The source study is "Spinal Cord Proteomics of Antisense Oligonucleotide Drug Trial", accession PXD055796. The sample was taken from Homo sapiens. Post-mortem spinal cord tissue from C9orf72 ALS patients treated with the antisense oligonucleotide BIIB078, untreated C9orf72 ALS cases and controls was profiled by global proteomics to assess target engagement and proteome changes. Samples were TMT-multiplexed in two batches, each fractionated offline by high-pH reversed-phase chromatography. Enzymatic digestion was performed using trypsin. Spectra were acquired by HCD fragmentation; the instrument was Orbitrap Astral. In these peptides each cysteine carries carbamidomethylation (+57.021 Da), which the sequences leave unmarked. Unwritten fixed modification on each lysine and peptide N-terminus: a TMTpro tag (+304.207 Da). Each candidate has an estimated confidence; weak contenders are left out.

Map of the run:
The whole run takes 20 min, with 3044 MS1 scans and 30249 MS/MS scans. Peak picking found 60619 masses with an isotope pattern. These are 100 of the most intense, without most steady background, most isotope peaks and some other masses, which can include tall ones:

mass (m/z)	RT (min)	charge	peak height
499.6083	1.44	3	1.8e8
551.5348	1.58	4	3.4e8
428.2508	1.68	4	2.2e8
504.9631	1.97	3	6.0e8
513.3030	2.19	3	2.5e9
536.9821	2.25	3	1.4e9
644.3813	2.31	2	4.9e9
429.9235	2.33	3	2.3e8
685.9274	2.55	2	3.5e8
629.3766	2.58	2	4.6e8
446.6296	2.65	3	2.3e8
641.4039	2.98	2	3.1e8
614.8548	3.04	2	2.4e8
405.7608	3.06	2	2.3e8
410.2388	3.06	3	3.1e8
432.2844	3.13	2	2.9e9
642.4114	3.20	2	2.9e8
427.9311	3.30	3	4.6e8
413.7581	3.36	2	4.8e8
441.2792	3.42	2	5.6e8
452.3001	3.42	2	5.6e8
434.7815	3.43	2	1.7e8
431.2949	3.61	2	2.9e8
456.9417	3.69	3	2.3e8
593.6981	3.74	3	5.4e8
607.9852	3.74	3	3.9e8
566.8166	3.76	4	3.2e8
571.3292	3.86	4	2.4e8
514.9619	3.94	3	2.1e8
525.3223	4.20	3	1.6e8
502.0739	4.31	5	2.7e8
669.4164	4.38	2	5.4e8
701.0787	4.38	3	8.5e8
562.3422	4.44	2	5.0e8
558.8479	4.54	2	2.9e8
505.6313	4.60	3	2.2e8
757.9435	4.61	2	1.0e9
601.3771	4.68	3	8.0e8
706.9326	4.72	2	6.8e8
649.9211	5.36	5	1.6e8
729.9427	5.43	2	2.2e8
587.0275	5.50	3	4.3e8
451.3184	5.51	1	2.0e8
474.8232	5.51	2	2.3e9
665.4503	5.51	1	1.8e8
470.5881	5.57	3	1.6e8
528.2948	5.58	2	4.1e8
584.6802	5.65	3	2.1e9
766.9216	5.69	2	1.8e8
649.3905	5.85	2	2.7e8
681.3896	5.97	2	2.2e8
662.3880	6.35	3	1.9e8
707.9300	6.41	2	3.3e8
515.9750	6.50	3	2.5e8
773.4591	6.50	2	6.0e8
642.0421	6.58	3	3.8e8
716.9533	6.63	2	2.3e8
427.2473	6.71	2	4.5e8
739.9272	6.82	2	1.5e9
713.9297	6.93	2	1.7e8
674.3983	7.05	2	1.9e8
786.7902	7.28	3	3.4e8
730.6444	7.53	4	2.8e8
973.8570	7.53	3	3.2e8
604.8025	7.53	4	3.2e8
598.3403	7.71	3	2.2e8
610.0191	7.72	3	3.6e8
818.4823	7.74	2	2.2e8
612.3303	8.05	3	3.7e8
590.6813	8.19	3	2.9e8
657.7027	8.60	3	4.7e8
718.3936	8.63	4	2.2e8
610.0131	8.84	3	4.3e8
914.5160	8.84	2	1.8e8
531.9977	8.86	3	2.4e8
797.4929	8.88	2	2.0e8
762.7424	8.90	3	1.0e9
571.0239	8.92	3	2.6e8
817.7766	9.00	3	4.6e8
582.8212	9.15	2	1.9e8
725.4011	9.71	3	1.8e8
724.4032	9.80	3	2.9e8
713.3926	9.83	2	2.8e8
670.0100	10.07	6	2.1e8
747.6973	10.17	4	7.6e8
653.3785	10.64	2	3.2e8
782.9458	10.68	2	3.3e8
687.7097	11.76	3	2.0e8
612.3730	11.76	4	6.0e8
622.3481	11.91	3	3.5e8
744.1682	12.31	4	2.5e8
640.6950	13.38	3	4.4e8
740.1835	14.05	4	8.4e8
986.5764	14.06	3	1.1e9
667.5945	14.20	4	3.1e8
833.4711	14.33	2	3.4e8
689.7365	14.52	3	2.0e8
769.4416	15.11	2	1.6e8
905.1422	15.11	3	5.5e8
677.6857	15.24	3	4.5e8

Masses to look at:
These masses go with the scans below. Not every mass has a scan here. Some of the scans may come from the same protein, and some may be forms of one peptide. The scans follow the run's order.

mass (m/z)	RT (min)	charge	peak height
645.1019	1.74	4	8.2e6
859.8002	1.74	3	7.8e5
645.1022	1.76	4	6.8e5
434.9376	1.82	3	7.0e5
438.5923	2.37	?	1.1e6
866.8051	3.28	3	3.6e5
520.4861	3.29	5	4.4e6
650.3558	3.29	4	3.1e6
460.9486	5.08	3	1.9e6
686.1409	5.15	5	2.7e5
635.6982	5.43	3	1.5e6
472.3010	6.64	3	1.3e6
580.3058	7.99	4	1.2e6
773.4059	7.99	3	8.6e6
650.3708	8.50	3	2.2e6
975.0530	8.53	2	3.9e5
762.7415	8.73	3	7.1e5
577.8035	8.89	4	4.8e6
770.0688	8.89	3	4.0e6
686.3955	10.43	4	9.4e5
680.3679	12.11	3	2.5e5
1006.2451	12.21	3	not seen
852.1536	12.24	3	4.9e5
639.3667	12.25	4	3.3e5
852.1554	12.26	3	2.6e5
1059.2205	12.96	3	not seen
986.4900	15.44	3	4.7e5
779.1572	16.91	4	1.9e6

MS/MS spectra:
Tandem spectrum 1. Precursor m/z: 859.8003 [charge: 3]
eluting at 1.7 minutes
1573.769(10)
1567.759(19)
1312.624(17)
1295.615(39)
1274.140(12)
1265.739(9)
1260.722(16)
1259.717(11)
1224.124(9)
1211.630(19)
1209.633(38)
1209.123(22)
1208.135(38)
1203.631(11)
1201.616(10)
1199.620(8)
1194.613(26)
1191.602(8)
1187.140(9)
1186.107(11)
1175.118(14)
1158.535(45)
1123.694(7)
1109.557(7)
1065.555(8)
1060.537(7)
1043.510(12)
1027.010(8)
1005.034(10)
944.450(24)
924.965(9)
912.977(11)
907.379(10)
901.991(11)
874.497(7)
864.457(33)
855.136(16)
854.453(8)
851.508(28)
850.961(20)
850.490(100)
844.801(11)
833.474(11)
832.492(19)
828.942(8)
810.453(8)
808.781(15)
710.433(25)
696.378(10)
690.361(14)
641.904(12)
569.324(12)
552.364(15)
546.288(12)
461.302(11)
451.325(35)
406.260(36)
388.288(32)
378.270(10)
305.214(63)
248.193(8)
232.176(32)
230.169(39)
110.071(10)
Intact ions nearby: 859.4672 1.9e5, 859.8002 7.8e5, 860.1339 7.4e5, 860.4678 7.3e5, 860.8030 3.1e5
Call: TYTCNVDHKPSNTK
Match probability: 99%
Could also be: none found
From: Immunoglobulin heavy constant gamma 2 (IGHG2, P01859) (or a close relative)
Peak labels: 552.364 is y2 +TK, 850.490 is y5 +PSN, 641.904 is y6 2+ +K, 710.433 is y7 2+ +H, 874.497 is y10 2+ +NVD, 1005.034 is y12 2+ +TC, 406.260 is b1 +T, 569.324 is b2 +Y, 944.450 is b5 +TCN, 1043.510 is b6 +V, 1158.535 is b7 +D, 864.457 is b9 2+ +HK, 912.977 is b10 2+ +P, 833.474 is y5-NH3, 378.270 is a1, 110.071 is H immonium, 305.214 is intact tag

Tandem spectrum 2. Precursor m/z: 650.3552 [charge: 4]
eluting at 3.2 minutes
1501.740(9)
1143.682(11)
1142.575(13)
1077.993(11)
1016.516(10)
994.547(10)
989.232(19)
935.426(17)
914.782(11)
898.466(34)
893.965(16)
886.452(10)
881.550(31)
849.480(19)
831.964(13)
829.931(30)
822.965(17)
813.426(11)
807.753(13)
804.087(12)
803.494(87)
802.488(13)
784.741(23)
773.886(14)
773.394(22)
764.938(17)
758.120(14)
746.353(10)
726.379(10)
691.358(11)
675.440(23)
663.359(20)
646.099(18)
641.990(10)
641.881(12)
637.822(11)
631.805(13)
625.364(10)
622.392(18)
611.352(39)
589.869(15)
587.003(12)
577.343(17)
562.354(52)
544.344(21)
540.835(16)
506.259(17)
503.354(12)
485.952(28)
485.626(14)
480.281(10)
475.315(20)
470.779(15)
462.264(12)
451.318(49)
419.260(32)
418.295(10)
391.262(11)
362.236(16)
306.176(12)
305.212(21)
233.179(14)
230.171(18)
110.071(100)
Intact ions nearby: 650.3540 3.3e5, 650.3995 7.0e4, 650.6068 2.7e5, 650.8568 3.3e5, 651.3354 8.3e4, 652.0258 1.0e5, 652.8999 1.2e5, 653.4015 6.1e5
Call: GLSLQHIGRPHSGIDDCK
Match probability: 99%
Could also be: none found
From: ERI1 exoribonuclease 3 (ERI3, O43414)
Peak labels: 451.318 is y1 +K, 611.352 is y2 +C, 306.176 is y2 2+, 726.379 is y3 +D, 506.259 is y6 2+ +GID, 773.394 is y11 2+, 829.931 is y12 2+ +I, 898.466 is y13 2+ +H, 641.990 is y14 3+ +Q, 362.236 is b1 +G, 475.315 is b2 +L, 562.354 is b3 +S, 675.440 is b4 +L, 803.494 is b5 +Q, 470.779 is b6 2+ +H, 822.965 is b13 2+, 994.547 is b16 2+ +IDD, 663.359 is b16 3+, 544.344 is b3-H2O, 462.264 is b6-NH3 2+, 625.364 is b9-NH3 2+, 646.099 is parent-NH3 4+, 110.071 is H immonium, 305.212 is intact tag

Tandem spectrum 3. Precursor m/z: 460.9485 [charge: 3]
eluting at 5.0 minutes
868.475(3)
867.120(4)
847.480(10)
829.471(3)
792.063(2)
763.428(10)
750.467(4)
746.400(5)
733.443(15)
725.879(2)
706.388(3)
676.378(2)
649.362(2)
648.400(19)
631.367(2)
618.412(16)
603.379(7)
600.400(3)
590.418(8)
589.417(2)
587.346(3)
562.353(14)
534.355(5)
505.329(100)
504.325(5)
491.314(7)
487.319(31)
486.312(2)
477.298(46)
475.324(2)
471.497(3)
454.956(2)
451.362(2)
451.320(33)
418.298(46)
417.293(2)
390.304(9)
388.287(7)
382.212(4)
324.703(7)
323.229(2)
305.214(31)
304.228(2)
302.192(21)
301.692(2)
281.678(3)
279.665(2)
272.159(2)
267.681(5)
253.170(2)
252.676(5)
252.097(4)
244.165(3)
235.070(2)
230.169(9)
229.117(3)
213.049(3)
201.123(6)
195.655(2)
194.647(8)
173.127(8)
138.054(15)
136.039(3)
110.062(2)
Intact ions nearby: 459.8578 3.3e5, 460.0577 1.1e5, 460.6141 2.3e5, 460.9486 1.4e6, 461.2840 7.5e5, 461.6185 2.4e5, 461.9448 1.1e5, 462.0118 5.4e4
Call: LSLDNT[-18.0106]K
Match probability: 90%
Could also be: none found
From: Reticulon-4 (RTN4, Q9NQC3)
Peak labels: 451.320 is y1 +K, 534.355 is y2 +T[-18.0106], 267.681 is y2 2+, 648.400 is y3 +N, 324.703 is y3 2+, 763.428 is y4 +D, 382.212 is y4 2+, 418.298 is b1 +L, 505.329 is b2 +S, 618.412 is b3 +L, 733.443 is b4 +D, 847.480 is b5 +N, 631.367 is y3-NH3, 746.400 is y4-NH3, 487.319 is b2-H2O, 600.400 is b3-H2O, 829.471 is b5-H2O, 390.304 is a1, 590.418 is a3, 173.127 is int(SL-CO), 201.123 is int(SL), 229.117 is int(LD), 305.214 is intact tag

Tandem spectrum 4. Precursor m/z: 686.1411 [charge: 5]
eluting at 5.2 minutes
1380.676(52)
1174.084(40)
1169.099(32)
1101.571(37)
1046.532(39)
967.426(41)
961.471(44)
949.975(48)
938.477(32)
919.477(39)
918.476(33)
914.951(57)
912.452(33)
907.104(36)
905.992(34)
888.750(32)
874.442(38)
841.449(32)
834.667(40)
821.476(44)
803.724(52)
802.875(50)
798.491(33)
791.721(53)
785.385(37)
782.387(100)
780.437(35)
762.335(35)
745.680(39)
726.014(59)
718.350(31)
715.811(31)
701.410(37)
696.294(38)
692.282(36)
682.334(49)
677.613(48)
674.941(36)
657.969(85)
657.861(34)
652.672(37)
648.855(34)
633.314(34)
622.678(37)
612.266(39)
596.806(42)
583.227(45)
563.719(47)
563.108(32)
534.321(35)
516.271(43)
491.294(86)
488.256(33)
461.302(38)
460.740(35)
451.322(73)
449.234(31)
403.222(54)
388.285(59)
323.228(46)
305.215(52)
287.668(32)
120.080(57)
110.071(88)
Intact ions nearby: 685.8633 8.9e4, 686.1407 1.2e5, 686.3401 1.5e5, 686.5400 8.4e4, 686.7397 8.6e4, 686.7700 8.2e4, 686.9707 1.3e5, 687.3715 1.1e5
Call: WQQGNVFSCSVM[+15.9949]HEALHNHYTQK picked at isotope +1
Match probability: 40%
Could also be: none found
From: Immunoglobulin heavy constant gamma 2 (IGHG2, P01859) (or a close relative), if the peptide is right
Peak labels: 451.322 is y1 +K, 841.449 is y11 2+, 914.951 is y12 2+ +M[+15.9949], 803.724 is y17 3+, 491.294 is b1 +W, 918.476 is b5, 682.334 is parent-H2O 5+, 110.071 is H immonium, 120.080 is F immonium, 305.215 is intact tag, 919.477 is b5 M+1

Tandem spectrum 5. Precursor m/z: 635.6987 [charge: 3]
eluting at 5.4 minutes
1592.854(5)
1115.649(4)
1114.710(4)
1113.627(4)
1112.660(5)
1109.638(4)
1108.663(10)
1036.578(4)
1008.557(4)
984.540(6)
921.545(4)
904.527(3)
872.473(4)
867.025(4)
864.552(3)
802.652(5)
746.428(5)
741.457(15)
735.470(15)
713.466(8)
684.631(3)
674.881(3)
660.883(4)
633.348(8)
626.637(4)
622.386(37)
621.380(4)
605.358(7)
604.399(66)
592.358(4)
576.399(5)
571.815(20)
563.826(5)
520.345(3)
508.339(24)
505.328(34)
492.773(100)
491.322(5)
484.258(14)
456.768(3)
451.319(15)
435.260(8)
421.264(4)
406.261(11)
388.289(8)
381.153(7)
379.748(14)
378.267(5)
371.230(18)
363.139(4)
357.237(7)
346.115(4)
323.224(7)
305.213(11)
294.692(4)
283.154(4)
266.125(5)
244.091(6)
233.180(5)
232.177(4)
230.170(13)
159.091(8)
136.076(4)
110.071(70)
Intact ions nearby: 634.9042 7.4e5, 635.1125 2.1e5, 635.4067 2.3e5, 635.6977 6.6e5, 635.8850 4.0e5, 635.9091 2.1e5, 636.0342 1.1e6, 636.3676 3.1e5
Call: TVVHQDWLNGK
Match probability: 99%
Could also be: none found
From: Immunoglobulin heavy constant gamma 2 (IGHG2, P01859)
Peak labels: 451.319 is y1 +K, 508.339 is y2 +G, 622.386 is y3 +N, 735.470 is y4 +L, 921.545 is y5 +W, 1036.578 is y6 +D, 406.261 is b1 +T, 505.328 is b2 +V, 604.399 is b3 +V, 741.457 is b4 +H, 371.230 is b4 2+, 435.260 is b5 2+ +Q, 984.540 is b6 +D, 492.773 is b6 2+, 605.358 is y3-NH3, 904.527 is y5-NH3, 484.258 is b6-NH3 2+, 633.348 is b8-H2O 2+, 378.267 is a1, 576.399 is a3, 713.466 is a4, 244.091 is int(QD), 266.125 is int(HQ), 381.153 is int(HQD), 110.071 is H immonium, 159.091 is W immonium, 305.213 is intact tag

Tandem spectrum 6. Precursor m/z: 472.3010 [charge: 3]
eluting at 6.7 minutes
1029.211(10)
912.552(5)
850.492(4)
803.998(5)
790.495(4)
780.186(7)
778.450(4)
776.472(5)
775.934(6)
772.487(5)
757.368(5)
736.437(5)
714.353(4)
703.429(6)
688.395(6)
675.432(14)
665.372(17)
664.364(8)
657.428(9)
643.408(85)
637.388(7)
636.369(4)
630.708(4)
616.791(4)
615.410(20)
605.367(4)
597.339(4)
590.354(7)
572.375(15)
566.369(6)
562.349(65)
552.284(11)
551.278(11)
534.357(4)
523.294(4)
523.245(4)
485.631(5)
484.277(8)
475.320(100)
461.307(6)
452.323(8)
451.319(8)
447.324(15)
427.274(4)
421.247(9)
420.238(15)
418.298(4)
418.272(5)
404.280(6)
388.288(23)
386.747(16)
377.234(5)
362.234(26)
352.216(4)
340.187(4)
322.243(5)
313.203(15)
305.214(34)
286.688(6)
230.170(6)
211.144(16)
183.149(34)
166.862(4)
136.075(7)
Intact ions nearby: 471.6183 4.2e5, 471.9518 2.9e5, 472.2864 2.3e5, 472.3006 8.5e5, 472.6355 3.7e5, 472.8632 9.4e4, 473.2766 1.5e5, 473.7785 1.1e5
Call: GLPAPIE[-18.0106]K
Match probability: 90%
Could also be: none found
From: Immunoglobulin heavy constant gamma 2 (IGHG2, P01859) (or a close relative)
Peak labels: 451.319 is y1 +K, 562.349 is y2 +E[-18.0106], 675.432 is y3 +I, 772.487 is y4 +P, 386.747 is y4 2+, 362.234 is b1 +G, 475.320 is b2 +L, 572.375 is b3 +P, 643.408 is b4 +A, 657.428 is y3-H2O, 447.324 is a2, 615.410 is a4, 183.149 is int(LP-CO), 211.144 is int(LP), 305.214 is intact tag

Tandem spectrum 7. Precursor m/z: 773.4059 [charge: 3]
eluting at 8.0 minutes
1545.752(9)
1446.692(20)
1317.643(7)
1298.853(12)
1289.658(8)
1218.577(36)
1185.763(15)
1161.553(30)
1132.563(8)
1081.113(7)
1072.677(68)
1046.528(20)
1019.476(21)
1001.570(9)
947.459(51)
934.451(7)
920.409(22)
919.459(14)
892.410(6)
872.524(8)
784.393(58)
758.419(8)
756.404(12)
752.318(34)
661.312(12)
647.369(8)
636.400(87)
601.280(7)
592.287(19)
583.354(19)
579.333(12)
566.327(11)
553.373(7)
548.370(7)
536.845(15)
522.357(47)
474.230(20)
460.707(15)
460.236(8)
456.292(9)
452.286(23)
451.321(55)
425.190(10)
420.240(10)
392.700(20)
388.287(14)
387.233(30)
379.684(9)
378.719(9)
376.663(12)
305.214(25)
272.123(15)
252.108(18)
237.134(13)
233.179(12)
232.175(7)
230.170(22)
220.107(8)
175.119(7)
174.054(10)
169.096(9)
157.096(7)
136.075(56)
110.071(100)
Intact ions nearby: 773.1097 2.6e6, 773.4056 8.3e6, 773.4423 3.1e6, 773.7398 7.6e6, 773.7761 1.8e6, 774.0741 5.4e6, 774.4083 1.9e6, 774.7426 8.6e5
Call: FNW[+31.9898]YVDGVEVHNAK
Match probability: 90%
Could also be: none found
From: Immunoglobulin heavy constant gamma 2 (IGHG2, P01859) (or a close relative)
Peak labels: 451.321 is y1 +K, 522.357 is y2 +A, 636.400 is y3 +N, 387.233 is y4 2+ +H, 872.524 is y5 +V, 1001.570 is y6 +E, 579.333 is y8 2+ +GV, 452.286 is b1 +F, 566.327 is b2 +N, 784.393 is b3 +W[+31.9898], 947.459 is b4 +Y, 1046.528 is b5 +V, 1161.553 is b6 +D, 1218.577 is b7 +G, 1317.643 is b8 +V, 1446.692 is b9 +E, 1545.752 is b10 +V, 934.451 is b13 2+ +HNA, 378.719 is y4-NH3 2+, 756.404 is a3, 919.459 is a4, 1289.658 is a8, 157.096 is int(GV), 237.134 is int(VH), 252.108 is int(HN), 272.123 is int(VDG), 110.071 is H immonium, 136.075 is Y immonium, 305.214 is intact tag

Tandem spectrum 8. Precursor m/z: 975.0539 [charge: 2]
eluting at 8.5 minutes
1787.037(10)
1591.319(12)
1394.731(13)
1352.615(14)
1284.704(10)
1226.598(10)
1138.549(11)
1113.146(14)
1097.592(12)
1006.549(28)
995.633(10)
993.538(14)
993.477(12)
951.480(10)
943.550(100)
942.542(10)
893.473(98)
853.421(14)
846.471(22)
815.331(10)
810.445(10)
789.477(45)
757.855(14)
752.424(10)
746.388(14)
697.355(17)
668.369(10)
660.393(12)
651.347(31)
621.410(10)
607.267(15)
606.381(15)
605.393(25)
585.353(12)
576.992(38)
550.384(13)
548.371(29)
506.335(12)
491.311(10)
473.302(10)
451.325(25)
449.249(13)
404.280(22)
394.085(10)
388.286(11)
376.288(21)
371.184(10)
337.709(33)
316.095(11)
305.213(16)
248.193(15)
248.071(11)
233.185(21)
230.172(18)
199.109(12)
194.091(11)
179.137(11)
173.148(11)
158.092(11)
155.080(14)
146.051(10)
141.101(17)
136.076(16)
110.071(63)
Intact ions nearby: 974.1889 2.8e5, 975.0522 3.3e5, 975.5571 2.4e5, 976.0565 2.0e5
Call: VSCLEIPGPSGPK
Match probability: 99%
Could also be: none found
From: Collagen alpha-2(VI) chain (COL6A2, P12110)
Peak labels: 451.325 is y1 +K, 548.371 is y2 +P, 605.393 is y3 +G, 789.477 is y5 +PS, 943.550 is y7 +PG, 404.280 is b1 +V, 491.311 is b2 +S, 651.347 is b3 +C, 893.473 is b5 +LE, 1006.549 is b6 +I, 473.302 is b2-H2O, 376.288 is a1, 305.213 is intact tag

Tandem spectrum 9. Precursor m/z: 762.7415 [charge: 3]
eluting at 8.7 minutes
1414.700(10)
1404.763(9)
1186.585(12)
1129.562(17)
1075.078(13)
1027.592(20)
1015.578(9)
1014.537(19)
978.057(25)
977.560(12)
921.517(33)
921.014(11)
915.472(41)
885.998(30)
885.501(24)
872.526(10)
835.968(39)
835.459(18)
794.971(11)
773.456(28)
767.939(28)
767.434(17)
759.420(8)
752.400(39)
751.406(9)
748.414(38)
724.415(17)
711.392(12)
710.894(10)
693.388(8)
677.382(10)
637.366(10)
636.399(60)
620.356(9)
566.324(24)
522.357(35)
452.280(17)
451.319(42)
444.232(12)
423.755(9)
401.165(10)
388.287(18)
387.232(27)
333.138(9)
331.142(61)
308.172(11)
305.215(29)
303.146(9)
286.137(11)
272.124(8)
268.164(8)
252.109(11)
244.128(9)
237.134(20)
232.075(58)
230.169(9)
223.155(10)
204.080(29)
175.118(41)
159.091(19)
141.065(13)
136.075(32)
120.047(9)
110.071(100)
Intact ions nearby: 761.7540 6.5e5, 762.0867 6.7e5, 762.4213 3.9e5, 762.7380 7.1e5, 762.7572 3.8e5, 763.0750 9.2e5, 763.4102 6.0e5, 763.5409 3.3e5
Compared with scan 7, the neutral mass is about 31.99 Da lighter. Shared peaks include scan 7's b1, b2, y1, y2, y3, y4 2+ and y5. Shifted by that mass: that scan's b3 to 752.400, b4 to 915.472, b5 to 1014.537, b6 to 1129.562, b7 to 1186.585.
Call: FNWYVDGVEVHNAK
Match probability: 99%
Could also be: none found
From: Immunoglobulin heavy constant gamma 2 (IGHG2, P01859) (or a close relative)
Peak labels: 451.319 is y1 +K, 522.357 is y2 +A, 636.399 is y3 +N, 773.456 is y4 +H, 387.232 is y4 2+, 872.526 is y5 +V, 452.280 is b1 +F, 566.324 is b2 +N, 752.400 is b3 +W, 915.472 is b4 +Y, 1014.537 is b5 +V, 1129.562 is b6 +D, 1186.585 is b7 +G, 1414.700 is b9 +VE, 724.415 is a3, 237.134 is int(VH), 252.109 is int(HN), 272.124 is int(VDG), 286.137 is int(GVE), 401.165 is int(DGVE), 110.071 is H immonium, 136.075 is Y immonium, 159.091 is W immonium, 305.215 is intact tag

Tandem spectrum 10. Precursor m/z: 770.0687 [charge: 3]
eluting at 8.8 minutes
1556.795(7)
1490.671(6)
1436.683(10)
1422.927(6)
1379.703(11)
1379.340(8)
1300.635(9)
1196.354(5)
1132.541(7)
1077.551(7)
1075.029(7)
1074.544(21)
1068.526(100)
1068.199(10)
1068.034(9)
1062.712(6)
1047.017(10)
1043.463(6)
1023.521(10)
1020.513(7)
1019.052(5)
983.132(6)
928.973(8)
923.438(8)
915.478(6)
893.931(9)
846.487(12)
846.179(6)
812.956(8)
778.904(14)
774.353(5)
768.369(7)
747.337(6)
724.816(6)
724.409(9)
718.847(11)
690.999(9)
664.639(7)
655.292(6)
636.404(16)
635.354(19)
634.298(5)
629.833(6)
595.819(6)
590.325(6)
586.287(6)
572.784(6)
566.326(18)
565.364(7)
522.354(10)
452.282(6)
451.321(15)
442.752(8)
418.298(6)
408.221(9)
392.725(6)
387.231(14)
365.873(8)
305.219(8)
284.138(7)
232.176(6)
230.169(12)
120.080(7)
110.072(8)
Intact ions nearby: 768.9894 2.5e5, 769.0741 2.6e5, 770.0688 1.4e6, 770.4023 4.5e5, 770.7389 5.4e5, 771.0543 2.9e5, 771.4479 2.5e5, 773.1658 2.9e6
Against scan 9, this peptide measures about 21.98 Da heavier. Recurring here: that scan's b1, b2, b4, y1, y2, y3 and y4 2+. Moved by the same mass: scan 9's b9 to 1436.683.
Call: FNWYVDGVEVHNAK plus a sodium ion in place of a proton (+21.982 Da), site not determined
Match probability: 90%
Could also be: none found
From: Immunoglobulin heavy constant gamma 2 (IGHG2, P01859) (or a close relative)
Peak labels: 451.321 is y1 +K, 522.354 is y2 +A, 636.404 is y3 +N, 387.231 is y4 2+ +H, 590.325 is y8 2+, 1556.795 is y11 +YVD, 778.904 is y11 2+, 928.973 is y13 2+ +NW, 452.282 is b1 +F, 566.326 is b2 +N, 915.478 is b4 +WY, 1436.683 is b9, 893.931 is b12 2+ +VHN, 724.409 is a3, 110.072 is H immonium, 120.080 is F immonium

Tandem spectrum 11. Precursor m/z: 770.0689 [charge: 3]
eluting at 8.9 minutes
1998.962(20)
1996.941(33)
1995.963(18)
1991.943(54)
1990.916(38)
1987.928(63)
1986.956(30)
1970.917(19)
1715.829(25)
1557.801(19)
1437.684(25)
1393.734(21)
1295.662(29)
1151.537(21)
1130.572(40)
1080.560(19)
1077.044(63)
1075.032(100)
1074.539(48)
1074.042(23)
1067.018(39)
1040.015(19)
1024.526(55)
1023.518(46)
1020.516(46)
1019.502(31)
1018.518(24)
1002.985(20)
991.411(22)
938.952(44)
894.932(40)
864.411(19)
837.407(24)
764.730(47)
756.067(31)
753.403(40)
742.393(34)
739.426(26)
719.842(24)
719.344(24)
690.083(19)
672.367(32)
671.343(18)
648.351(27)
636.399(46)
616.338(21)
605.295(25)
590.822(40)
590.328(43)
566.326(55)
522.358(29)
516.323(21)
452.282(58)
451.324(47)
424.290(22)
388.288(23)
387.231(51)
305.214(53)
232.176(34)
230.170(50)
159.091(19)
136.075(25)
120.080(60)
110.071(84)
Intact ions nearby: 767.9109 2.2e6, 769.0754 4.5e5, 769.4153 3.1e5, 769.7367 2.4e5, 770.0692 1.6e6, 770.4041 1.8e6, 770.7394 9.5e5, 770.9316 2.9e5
The same precursor as scan 10 and at about the same time. Recurring here: that scan's b1, b2, y1, y2, y3, y4 2+ and y8 2+.
Call: FNWYVDGVEVHNAK, carrying a sodium ion in place of a proton (+21.982 Da) at an undetermined site
Match probability: 90%
Could also be: none found
From: Immunoglobulin heavy constant gamma 2 (IGHG2, P01859) (or a close relative)
Peak labels: 451.324 is y1 +K, 522.358 is y2 +A, 636.399 is y3 +N, 387.231 is y4 2+ +H, 590.328 is y8 2+, 1393.734 is y10 +VD, 452.282 is b1 +F, 566.326 is b2 +N, 424.290 is a1, 110.071 is H immonium, 120.080 is F immonium, 136.075 is Y immonium, 159.091 is W immonium, 305.214 is intact tag

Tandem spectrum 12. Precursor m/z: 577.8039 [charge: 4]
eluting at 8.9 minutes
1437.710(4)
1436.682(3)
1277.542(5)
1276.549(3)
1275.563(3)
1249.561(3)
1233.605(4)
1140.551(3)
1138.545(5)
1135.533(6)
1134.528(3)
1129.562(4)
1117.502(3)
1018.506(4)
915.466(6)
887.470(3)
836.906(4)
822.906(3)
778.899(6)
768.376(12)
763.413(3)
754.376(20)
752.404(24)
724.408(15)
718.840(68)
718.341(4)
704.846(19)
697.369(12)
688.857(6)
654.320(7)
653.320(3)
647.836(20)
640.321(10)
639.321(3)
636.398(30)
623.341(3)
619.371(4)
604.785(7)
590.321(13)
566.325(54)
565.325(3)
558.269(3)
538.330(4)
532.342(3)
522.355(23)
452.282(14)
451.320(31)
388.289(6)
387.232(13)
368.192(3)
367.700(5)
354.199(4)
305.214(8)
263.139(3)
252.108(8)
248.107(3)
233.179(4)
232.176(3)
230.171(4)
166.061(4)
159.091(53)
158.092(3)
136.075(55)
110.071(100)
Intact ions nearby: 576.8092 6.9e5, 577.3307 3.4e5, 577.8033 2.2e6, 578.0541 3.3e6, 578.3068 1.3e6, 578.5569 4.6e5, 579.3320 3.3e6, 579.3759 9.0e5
Call: no peptide assigned

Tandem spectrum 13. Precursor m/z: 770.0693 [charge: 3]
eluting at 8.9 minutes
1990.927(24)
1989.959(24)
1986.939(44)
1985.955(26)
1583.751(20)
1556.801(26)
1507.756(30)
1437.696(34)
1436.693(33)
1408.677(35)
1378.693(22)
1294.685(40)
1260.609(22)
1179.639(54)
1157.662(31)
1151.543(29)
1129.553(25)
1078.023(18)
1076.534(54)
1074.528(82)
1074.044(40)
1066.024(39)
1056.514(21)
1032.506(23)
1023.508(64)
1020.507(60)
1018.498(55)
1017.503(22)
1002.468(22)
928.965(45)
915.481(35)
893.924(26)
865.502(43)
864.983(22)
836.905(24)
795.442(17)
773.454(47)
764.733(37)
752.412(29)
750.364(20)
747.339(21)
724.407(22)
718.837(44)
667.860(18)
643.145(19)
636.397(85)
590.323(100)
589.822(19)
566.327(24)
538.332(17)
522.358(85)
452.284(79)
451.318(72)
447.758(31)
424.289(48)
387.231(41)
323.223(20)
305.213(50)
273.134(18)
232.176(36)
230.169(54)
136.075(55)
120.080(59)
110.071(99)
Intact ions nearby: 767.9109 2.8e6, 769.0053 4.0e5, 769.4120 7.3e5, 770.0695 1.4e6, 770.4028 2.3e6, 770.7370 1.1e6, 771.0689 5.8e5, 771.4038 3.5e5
The same precursor as scan 11 and at about the same time. A modification may sit on another residue here, which would move the fragments between the two sites. Recurring here: scan 11's b1, b2, y1, y2, y3 and y4 2+.
Call: FNWYVDGVEVHNAK, carrying a sodium ion in place of a proton (+21.982 Da) at an undetermined site
Match probability: 90%
Could also be: none found
From: Immunoglobulin heavy constant gamma 2 (IGHG2, P01859) (or a close relative)
Peak labels: 451.318 is y1 +K, 522.358 is y2 +A, 636.397 is y3 +N, 773.454 is y4 +H, 387.231 is y4 2+, 1157.662 is y8, 1294.685 is y9 +D[+21.9819], 1556.801 is y11 +YV, 928.965 is y13 2+ +NW, 452.284 is b1 +F, 566.327 is b2 +N, 752.412 is b3 +W, 915.481 is b4 +Y, 1151.543 is b6 +VD[+21.9819], 1436.693 is b9 +GVE, 836.905 is b11 2+ +VH, 893.924 is b12 2+ +N, 424.289 is a1, 538.332 is a2, 724.407 is a3, 1408.677 is a9, 110.071 is H immonium, 120.080 is F immonium, 136.075 is Y immonium, 305.213 is intact tag, 1437.696 is b9 M+1

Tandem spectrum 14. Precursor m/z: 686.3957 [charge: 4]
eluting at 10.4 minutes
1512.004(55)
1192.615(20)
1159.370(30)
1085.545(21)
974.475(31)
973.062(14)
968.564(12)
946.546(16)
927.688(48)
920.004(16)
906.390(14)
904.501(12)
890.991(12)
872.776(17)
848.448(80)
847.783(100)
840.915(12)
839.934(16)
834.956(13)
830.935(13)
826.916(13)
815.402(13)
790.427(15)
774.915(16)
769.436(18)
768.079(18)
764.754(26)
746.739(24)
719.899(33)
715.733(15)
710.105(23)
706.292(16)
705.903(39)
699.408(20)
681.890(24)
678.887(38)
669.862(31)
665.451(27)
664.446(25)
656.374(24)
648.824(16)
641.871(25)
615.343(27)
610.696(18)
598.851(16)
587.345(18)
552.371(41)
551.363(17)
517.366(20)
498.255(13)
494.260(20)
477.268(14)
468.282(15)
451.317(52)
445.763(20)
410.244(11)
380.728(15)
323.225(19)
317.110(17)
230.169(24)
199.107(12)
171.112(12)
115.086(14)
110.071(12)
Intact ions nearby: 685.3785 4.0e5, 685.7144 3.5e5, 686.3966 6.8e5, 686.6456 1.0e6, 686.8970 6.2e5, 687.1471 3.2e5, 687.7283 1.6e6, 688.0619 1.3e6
Call: LVSNN[+0.9840]ILHNQQELPTALTK
Match probability: 45%
Could also be: LVSN[+0.9840]NILHNQQELPTALTK, 40%
Localization is not certain.
From: Reticulon-4 (RTN4, Q9NQC3)
Peak labels (first sequence): 451.317 is y1 +K, 552.371 is y2 +T, 665.451 is y3 +L, 517.366 is b2 +LV, 946.546 is b6, 598.851 is b8 2+ +LH, 719.899 is b10 2+ +NQ, 848.448 is b12 2+ +QE, 774.915 is b11-H2O 2+, 839.934 is b12-NH3 2+, 681.890 is parent-H2O 4+, 317.110 is int(SNN[+0.9840]), 110.071 is H immonium

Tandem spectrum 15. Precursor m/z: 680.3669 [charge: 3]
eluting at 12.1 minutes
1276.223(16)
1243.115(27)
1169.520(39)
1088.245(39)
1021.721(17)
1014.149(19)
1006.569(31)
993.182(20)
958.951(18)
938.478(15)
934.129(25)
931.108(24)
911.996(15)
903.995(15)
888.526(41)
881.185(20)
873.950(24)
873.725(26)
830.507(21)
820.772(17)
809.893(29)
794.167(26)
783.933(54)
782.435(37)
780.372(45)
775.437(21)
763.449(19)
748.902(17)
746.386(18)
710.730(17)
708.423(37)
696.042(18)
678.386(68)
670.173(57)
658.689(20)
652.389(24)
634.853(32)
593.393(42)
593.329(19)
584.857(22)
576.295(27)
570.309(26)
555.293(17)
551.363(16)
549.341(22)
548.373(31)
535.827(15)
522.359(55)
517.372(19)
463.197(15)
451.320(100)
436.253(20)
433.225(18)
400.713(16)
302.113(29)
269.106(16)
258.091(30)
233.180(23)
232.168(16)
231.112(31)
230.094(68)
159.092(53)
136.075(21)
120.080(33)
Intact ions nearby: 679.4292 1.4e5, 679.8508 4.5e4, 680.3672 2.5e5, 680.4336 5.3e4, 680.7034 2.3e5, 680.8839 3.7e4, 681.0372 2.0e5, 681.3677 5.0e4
Call: MLEPLPCWDAAK
Match probability: 99%
Could also be: none found
From: Inositol-trisphosphate 3-kinase B (ITPKB, P27987)
Peak labels: 451.320 is y1 +K, 522.359 is y2 +A, 593.393 is y3 +A, 708.423 is y4 +D, 576.295 is y7 2+ +PCW, 436.253 is b1 +M, 549.341 is b2 +L, 678.386 is b3 +E, 775.437 is b4 +P, 888.526 is b5 +L, 159.092 is W immonium

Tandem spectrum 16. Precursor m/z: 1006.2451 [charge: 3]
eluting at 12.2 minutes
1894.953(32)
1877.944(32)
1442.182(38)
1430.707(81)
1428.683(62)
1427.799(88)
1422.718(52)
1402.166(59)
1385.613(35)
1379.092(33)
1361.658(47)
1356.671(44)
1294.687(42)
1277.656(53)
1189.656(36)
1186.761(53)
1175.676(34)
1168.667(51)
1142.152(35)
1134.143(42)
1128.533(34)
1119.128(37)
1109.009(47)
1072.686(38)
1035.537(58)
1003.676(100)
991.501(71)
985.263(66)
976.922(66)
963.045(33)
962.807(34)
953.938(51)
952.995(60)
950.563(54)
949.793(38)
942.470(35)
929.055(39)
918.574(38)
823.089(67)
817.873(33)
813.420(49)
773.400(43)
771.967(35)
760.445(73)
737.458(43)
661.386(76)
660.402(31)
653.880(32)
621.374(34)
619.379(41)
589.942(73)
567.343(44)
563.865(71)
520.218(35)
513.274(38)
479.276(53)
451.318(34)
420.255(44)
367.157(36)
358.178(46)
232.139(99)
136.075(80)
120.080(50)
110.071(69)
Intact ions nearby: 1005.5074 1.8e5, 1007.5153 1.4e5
Call: no reliable match

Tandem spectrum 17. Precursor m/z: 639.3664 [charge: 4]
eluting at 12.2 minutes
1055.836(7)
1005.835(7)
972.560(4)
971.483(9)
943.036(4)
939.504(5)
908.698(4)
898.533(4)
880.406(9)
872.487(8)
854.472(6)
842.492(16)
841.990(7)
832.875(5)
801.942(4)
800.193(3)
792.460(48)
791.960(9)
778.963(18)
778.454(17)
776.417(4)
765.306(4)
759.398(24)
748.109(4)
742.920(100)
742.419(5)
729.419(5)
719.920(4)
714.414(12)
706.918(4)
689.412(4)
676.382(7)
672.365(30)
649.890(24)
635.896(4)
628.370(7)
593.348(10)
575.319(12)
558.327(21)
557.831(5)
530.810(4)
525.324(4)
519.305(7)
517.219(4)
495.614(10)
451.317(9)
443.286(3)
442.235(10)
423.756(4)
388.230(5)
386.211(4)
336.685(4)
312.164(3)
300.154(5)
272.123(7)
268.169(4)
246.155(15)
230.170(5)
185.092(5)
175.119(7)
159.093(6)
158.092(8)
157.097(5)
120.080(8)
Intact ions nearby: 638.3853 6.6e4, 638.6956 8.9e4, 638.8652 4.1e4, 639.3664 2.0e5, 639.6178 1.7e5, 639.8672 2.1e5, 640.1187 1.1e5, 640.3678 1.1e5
Call: LLSRPQDALEGVVLSPSLEAR
Match probability: 99%
Could also be: none found
From: ATPase family AAA domain-containing protein 3A (ATAD3A, Q9NVI7)
Peak labels: 175.119 is y1 +R, 246.155 is y2 +A, 575.319 is y5 +SLE, 672.365 is y6 +P, 336.685 is y6 2+, 759.398 is y7 +S, 872.487 is y8 +L, 557.831 is b7 2+, 593.348 is b8 2+ +A, 649.890 is b9 2+ +L, 714.414 is b10 2+ +E, 742.920 is b11 2+ +G, 792.460 is b12 2+ +V, 841.990 is b13 2+ +V, 898.533 is b14 2+ +L, 158.092 is y1-NH3, 854.472 is y8-H2O, 676.382 is y13-H2O 2+, 157.097 is int(GV), 185.092 is int(SP), 272.123 is int(SPS), 300.154 is int(DAL)

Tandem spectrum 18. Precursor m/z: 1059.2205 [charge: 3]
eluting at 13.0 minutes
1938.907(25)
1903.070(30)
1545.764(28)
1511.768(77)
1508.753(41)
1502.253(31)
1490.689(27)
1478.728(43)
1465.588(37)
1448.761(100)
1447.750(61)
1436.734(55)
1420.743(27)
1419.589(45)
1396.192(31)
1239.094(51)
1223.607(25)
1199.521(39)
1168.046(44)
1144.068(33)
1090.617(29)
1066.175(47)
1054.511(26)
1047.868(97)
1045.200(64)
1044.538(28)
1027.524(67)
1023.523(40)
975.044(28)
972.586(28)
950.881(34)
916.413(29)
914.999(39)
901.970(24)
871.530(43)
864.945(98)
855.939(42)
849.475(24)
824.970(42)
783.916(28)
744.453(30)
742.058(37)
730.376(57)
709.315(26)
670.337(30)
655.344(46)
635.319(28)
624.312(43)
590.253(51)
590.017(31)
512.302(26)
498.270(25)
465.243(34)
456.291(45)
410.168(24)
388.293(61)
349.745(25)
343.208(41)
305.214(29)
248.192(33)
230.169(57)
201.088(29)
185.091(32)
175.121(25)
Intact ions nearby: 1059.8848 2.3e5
Call: CEDCQSLVKPDIVFFGESLPAR
Match probability: 90%
Could also be: none found
From: NAD-dependent protein deacetylase sirtuin-2 (SIRT2, Q8IXJ6)
Peak labels: 175.121 is y1 +R, 343.208 is y3 +PA, 456.291 is y4 +L, 1023.523 is y9, 1447.750 is y13, 465.243 is b1 +C, 709.315 is b3 +ED, 864.945 is b9 2+, 1027.524 is b12 2+ +PDI, 655.344 is y6-NH3, 855.939 is b9-H2O 2+, 744.453 is int(VKPD), 305.214 is intact tag, 1448.761 is y13 M+1

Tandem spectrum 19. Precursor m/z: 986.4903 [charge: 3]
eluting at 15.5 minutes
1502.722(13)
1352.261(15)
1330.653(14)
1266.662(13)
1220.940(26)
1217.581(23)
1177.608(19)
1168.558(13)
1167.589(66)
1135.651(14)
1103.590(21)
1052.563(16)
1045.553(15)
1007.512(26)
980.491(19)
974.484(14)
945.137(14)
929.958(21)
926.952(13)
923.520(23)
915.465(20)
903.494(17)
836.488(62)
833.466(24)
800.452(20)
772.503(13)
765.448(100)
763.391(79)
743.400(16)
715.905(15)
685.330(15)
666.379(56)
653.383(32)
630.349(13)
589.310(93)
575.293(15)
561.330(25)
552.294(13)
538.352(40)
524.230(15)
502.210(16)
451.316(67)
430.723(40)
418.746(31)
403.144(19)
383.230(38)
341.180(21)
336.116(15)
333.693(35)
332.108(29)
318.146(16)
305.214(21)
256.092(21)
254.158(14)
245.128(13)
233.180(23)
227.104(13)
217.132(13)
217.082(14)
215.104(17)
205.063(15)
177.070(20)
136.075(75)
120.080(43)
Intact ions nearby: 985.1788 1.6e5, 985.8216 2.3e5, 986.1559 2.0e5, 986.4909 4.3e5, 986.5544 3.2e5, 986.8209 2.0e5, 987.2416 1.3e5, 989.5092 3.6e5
Call: AGQSDPFLGMIM[+15.9949]GLGGGMDFDSK picked at isotope +2
Match probability: 50%
Could also be: AGQSDPFLGM[+15.9949]IMGLGGGMDFDSK picked at isotope +2, 45%
Localization is not certain.
From: NAD-dependent protein deacetylase sirtuin-2 (SIRT2, Q8IXJ6)
Peak labels (first sequence): 451.316 is y1 +K, 538.352 is y2 +S, 653.383 is y3 +D, 800.452 is y4 +F, 915.465 is y5 +D, 1217.581 is y9, 1330.653 is y10 +L, 561.330 is b3 +AGQ, 763.391 is b5 +SD, 1007.512 is b7 +PF, 1177.608 is b9 +LG, 685.330 is y11-H2O 2+, 630.349 is b4-H2O, 1103.590 is b8-NH3, 318.146 is int(IM[+15.9949]G), 120.080 is F immonium, 305.214 is intact tag

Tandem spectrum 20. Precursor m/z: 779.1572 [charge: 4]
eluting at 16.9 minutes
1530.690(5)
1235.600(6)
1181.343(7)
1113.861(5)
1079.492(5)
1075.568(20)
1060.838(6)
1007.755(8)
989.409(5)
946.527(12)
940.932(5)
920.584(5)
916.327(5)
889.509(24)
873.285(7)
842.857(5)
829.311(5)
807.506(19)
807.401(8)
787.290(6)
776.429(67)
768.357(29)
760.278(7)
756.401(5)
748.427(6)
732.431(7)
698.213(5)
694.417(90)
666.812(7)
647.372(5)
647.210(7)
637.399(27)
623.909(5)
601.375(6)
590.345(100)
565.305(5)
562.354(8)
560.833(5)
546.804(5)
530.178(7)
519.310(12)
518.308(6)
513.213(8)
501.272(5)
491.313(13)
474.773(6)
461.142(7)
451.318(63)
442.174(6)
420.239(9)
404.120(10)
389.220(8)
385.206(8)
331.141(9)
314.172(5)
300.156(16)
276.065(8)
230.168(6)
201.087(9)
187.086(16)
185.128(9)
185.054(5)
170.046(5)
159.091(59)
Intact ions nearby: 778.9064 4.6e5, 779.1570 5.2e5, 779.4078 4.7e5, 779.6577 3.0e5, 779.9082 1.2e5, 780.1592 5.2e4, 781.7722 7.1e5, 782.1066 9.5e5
Call: DVAWLGECDQGCLALAELLGWK picked at isotope +1
Match probability: 99%
Could also be: none found
From: NAD-dependent protein deacetylase sirtuin-2 (SIRT2, Q8IXJ6)
Peak labels: 451.318 is y1 +K, 637.399 is y2 +W, 694.417 is y3 +G, 807.506 is y4 +L, 920.584 is y5 +L, 560.833 is y7 2+ +AE, 420.239 is b1 +D, 519.310 is b2 +V, 590.345 is b3 +A, 776.429 is b4 +W, 889.509 is b5 +L, 946.527 is b6 +G, 1075.568 is b7 +E, 1235.600 is b8 +C, 491.313 is a2, 562.354 is a3, 748.427 is a4, 185.128 is int(LA), 201.087 is int(AE), 276.065 is int(CD), 300.156 is int(LGE), 314.172 is int(LAE), 331.141 is int(GCL), 385.206 is int(ALAE), 404.120 is int(CDQ), 461.142 is int(CDQG), 159.091 is W immonium

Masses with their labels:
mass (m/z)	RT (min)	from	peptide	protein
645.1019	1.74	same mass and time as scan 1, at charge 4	TYTCNVDHKPSNTK	IGHG2 (or a close relative)
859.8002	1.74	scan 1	TYTCNVDHKPSNTK	IGHG2 (or a close relative)
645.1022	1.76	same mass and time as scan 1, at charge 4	TYTCNVDHKPSNTK	IGHG2 (or a close relative)
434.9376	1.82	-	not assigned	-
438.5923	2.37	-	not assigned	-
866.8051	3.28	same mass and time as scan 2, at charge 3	GLSLQHIGRPHSGIDDCK	ERI3
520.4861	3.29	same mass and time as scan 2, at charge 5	GLSLQHIGRPHSGIDDCK	ERI3
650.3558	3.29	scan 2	GLSLQHIGRPHSGIDDCK	ERI3
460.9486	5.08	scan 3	LSLDNT[-18.0106]K	RTN4
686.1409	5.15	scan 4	WQQGNVFSCSVM[+15.9949]HEALHNHYTQK picked at isotope +1 (only a guess)	IGHG2 (or a close relative), if the peptide is right
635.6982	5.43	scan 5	TVVHQDWLNGK	IGHG2
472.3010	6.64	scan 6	GLPAPIE[-18.0106]K	IGHG2 (or a close relative)
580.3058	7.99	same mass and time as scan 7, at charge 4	FNW[+31.9898]YVDGVEVHNAK	IGHG2 (or a close relative)
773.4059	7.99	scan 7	FNW[+31.9898]YVDGVEVHNAK	IGHG2 (or a close relative)
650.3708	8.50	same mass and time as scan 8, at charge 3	VSCLEIPGPSGPK	COL6A2
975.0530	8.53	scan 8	VSCLEIPGPSGPK	COL6A2
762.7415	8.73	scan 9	FNWYVDGVEVHNAK	IGHG2 (or a close relative)
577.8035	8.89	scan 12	not assigned	-
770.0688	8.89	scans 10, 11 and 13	FNWYVDGVEVHNAK and a sodium ion in place of a proton (+21.982 Da), position not fixed by the fragments	IGHG2 (or a close relative)
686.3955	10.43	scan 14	LVSNN[+0.9840]ILHNQQELPTALTK (site uncertain)	RTN4
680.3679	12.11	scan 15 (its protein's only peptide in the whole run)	MLEPLPCWDAAK	ITPKB (rests on one peptide)
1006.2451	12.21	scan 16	not assigned	-
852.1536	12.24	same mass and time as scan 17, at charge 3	LLSRPQDALEGVVLSPSLEAR	ATAD3A
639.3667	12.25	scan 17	LLSRPQDALEGVVLSPSLEAR	ATAD3A
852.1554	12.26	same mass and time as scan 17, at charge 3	LLSRPQDALEGVVLSPSLEAR	ATAD3A
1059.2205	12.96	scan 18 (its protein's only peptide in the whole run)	CEDCQSLVKPDIVFFGESLPAR	SIRT2 (rests on one peptide)
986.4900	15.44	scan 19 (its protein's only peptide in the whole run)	AGQSDPFLGMIM[+15.9949]GLGGGMDFDSK picked at isotope +2 (site uncertain)	SIRT2 (rests on one peptide)
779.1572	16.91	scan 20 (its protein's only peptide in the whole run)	DVAWLGECDQGCLALAELLGWK picked at isotope +1	SIRT2 (rests on one peptide)

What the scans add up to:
- Scans 1, 5, 6, 7, 9, 10, 11 and 13: 4 peptides of Immunoglobulin heavy constant gamma 2 (IGHG2, P01859). These scans cover residues 80-93, 154-167, 186-196 and 206-213 of its 395 residues. 3 of the peptides could also come from a close relative. Scan 4 may belong here too.
- Scans 3 and 14: 2 peptides of Reticulon-4 (RTN4, Q9NQC3). These scans cover residues 334-352 and 805-811 of its 1192 residues.
- Scans 18, 19 and 20: 3 peptides of NAD-dependent protein deacetylase sirtuin-2 (SIRT2, Q8IXJ6). These scans cover residues 221-242, 290-312 and 317-338 of its 389 residues.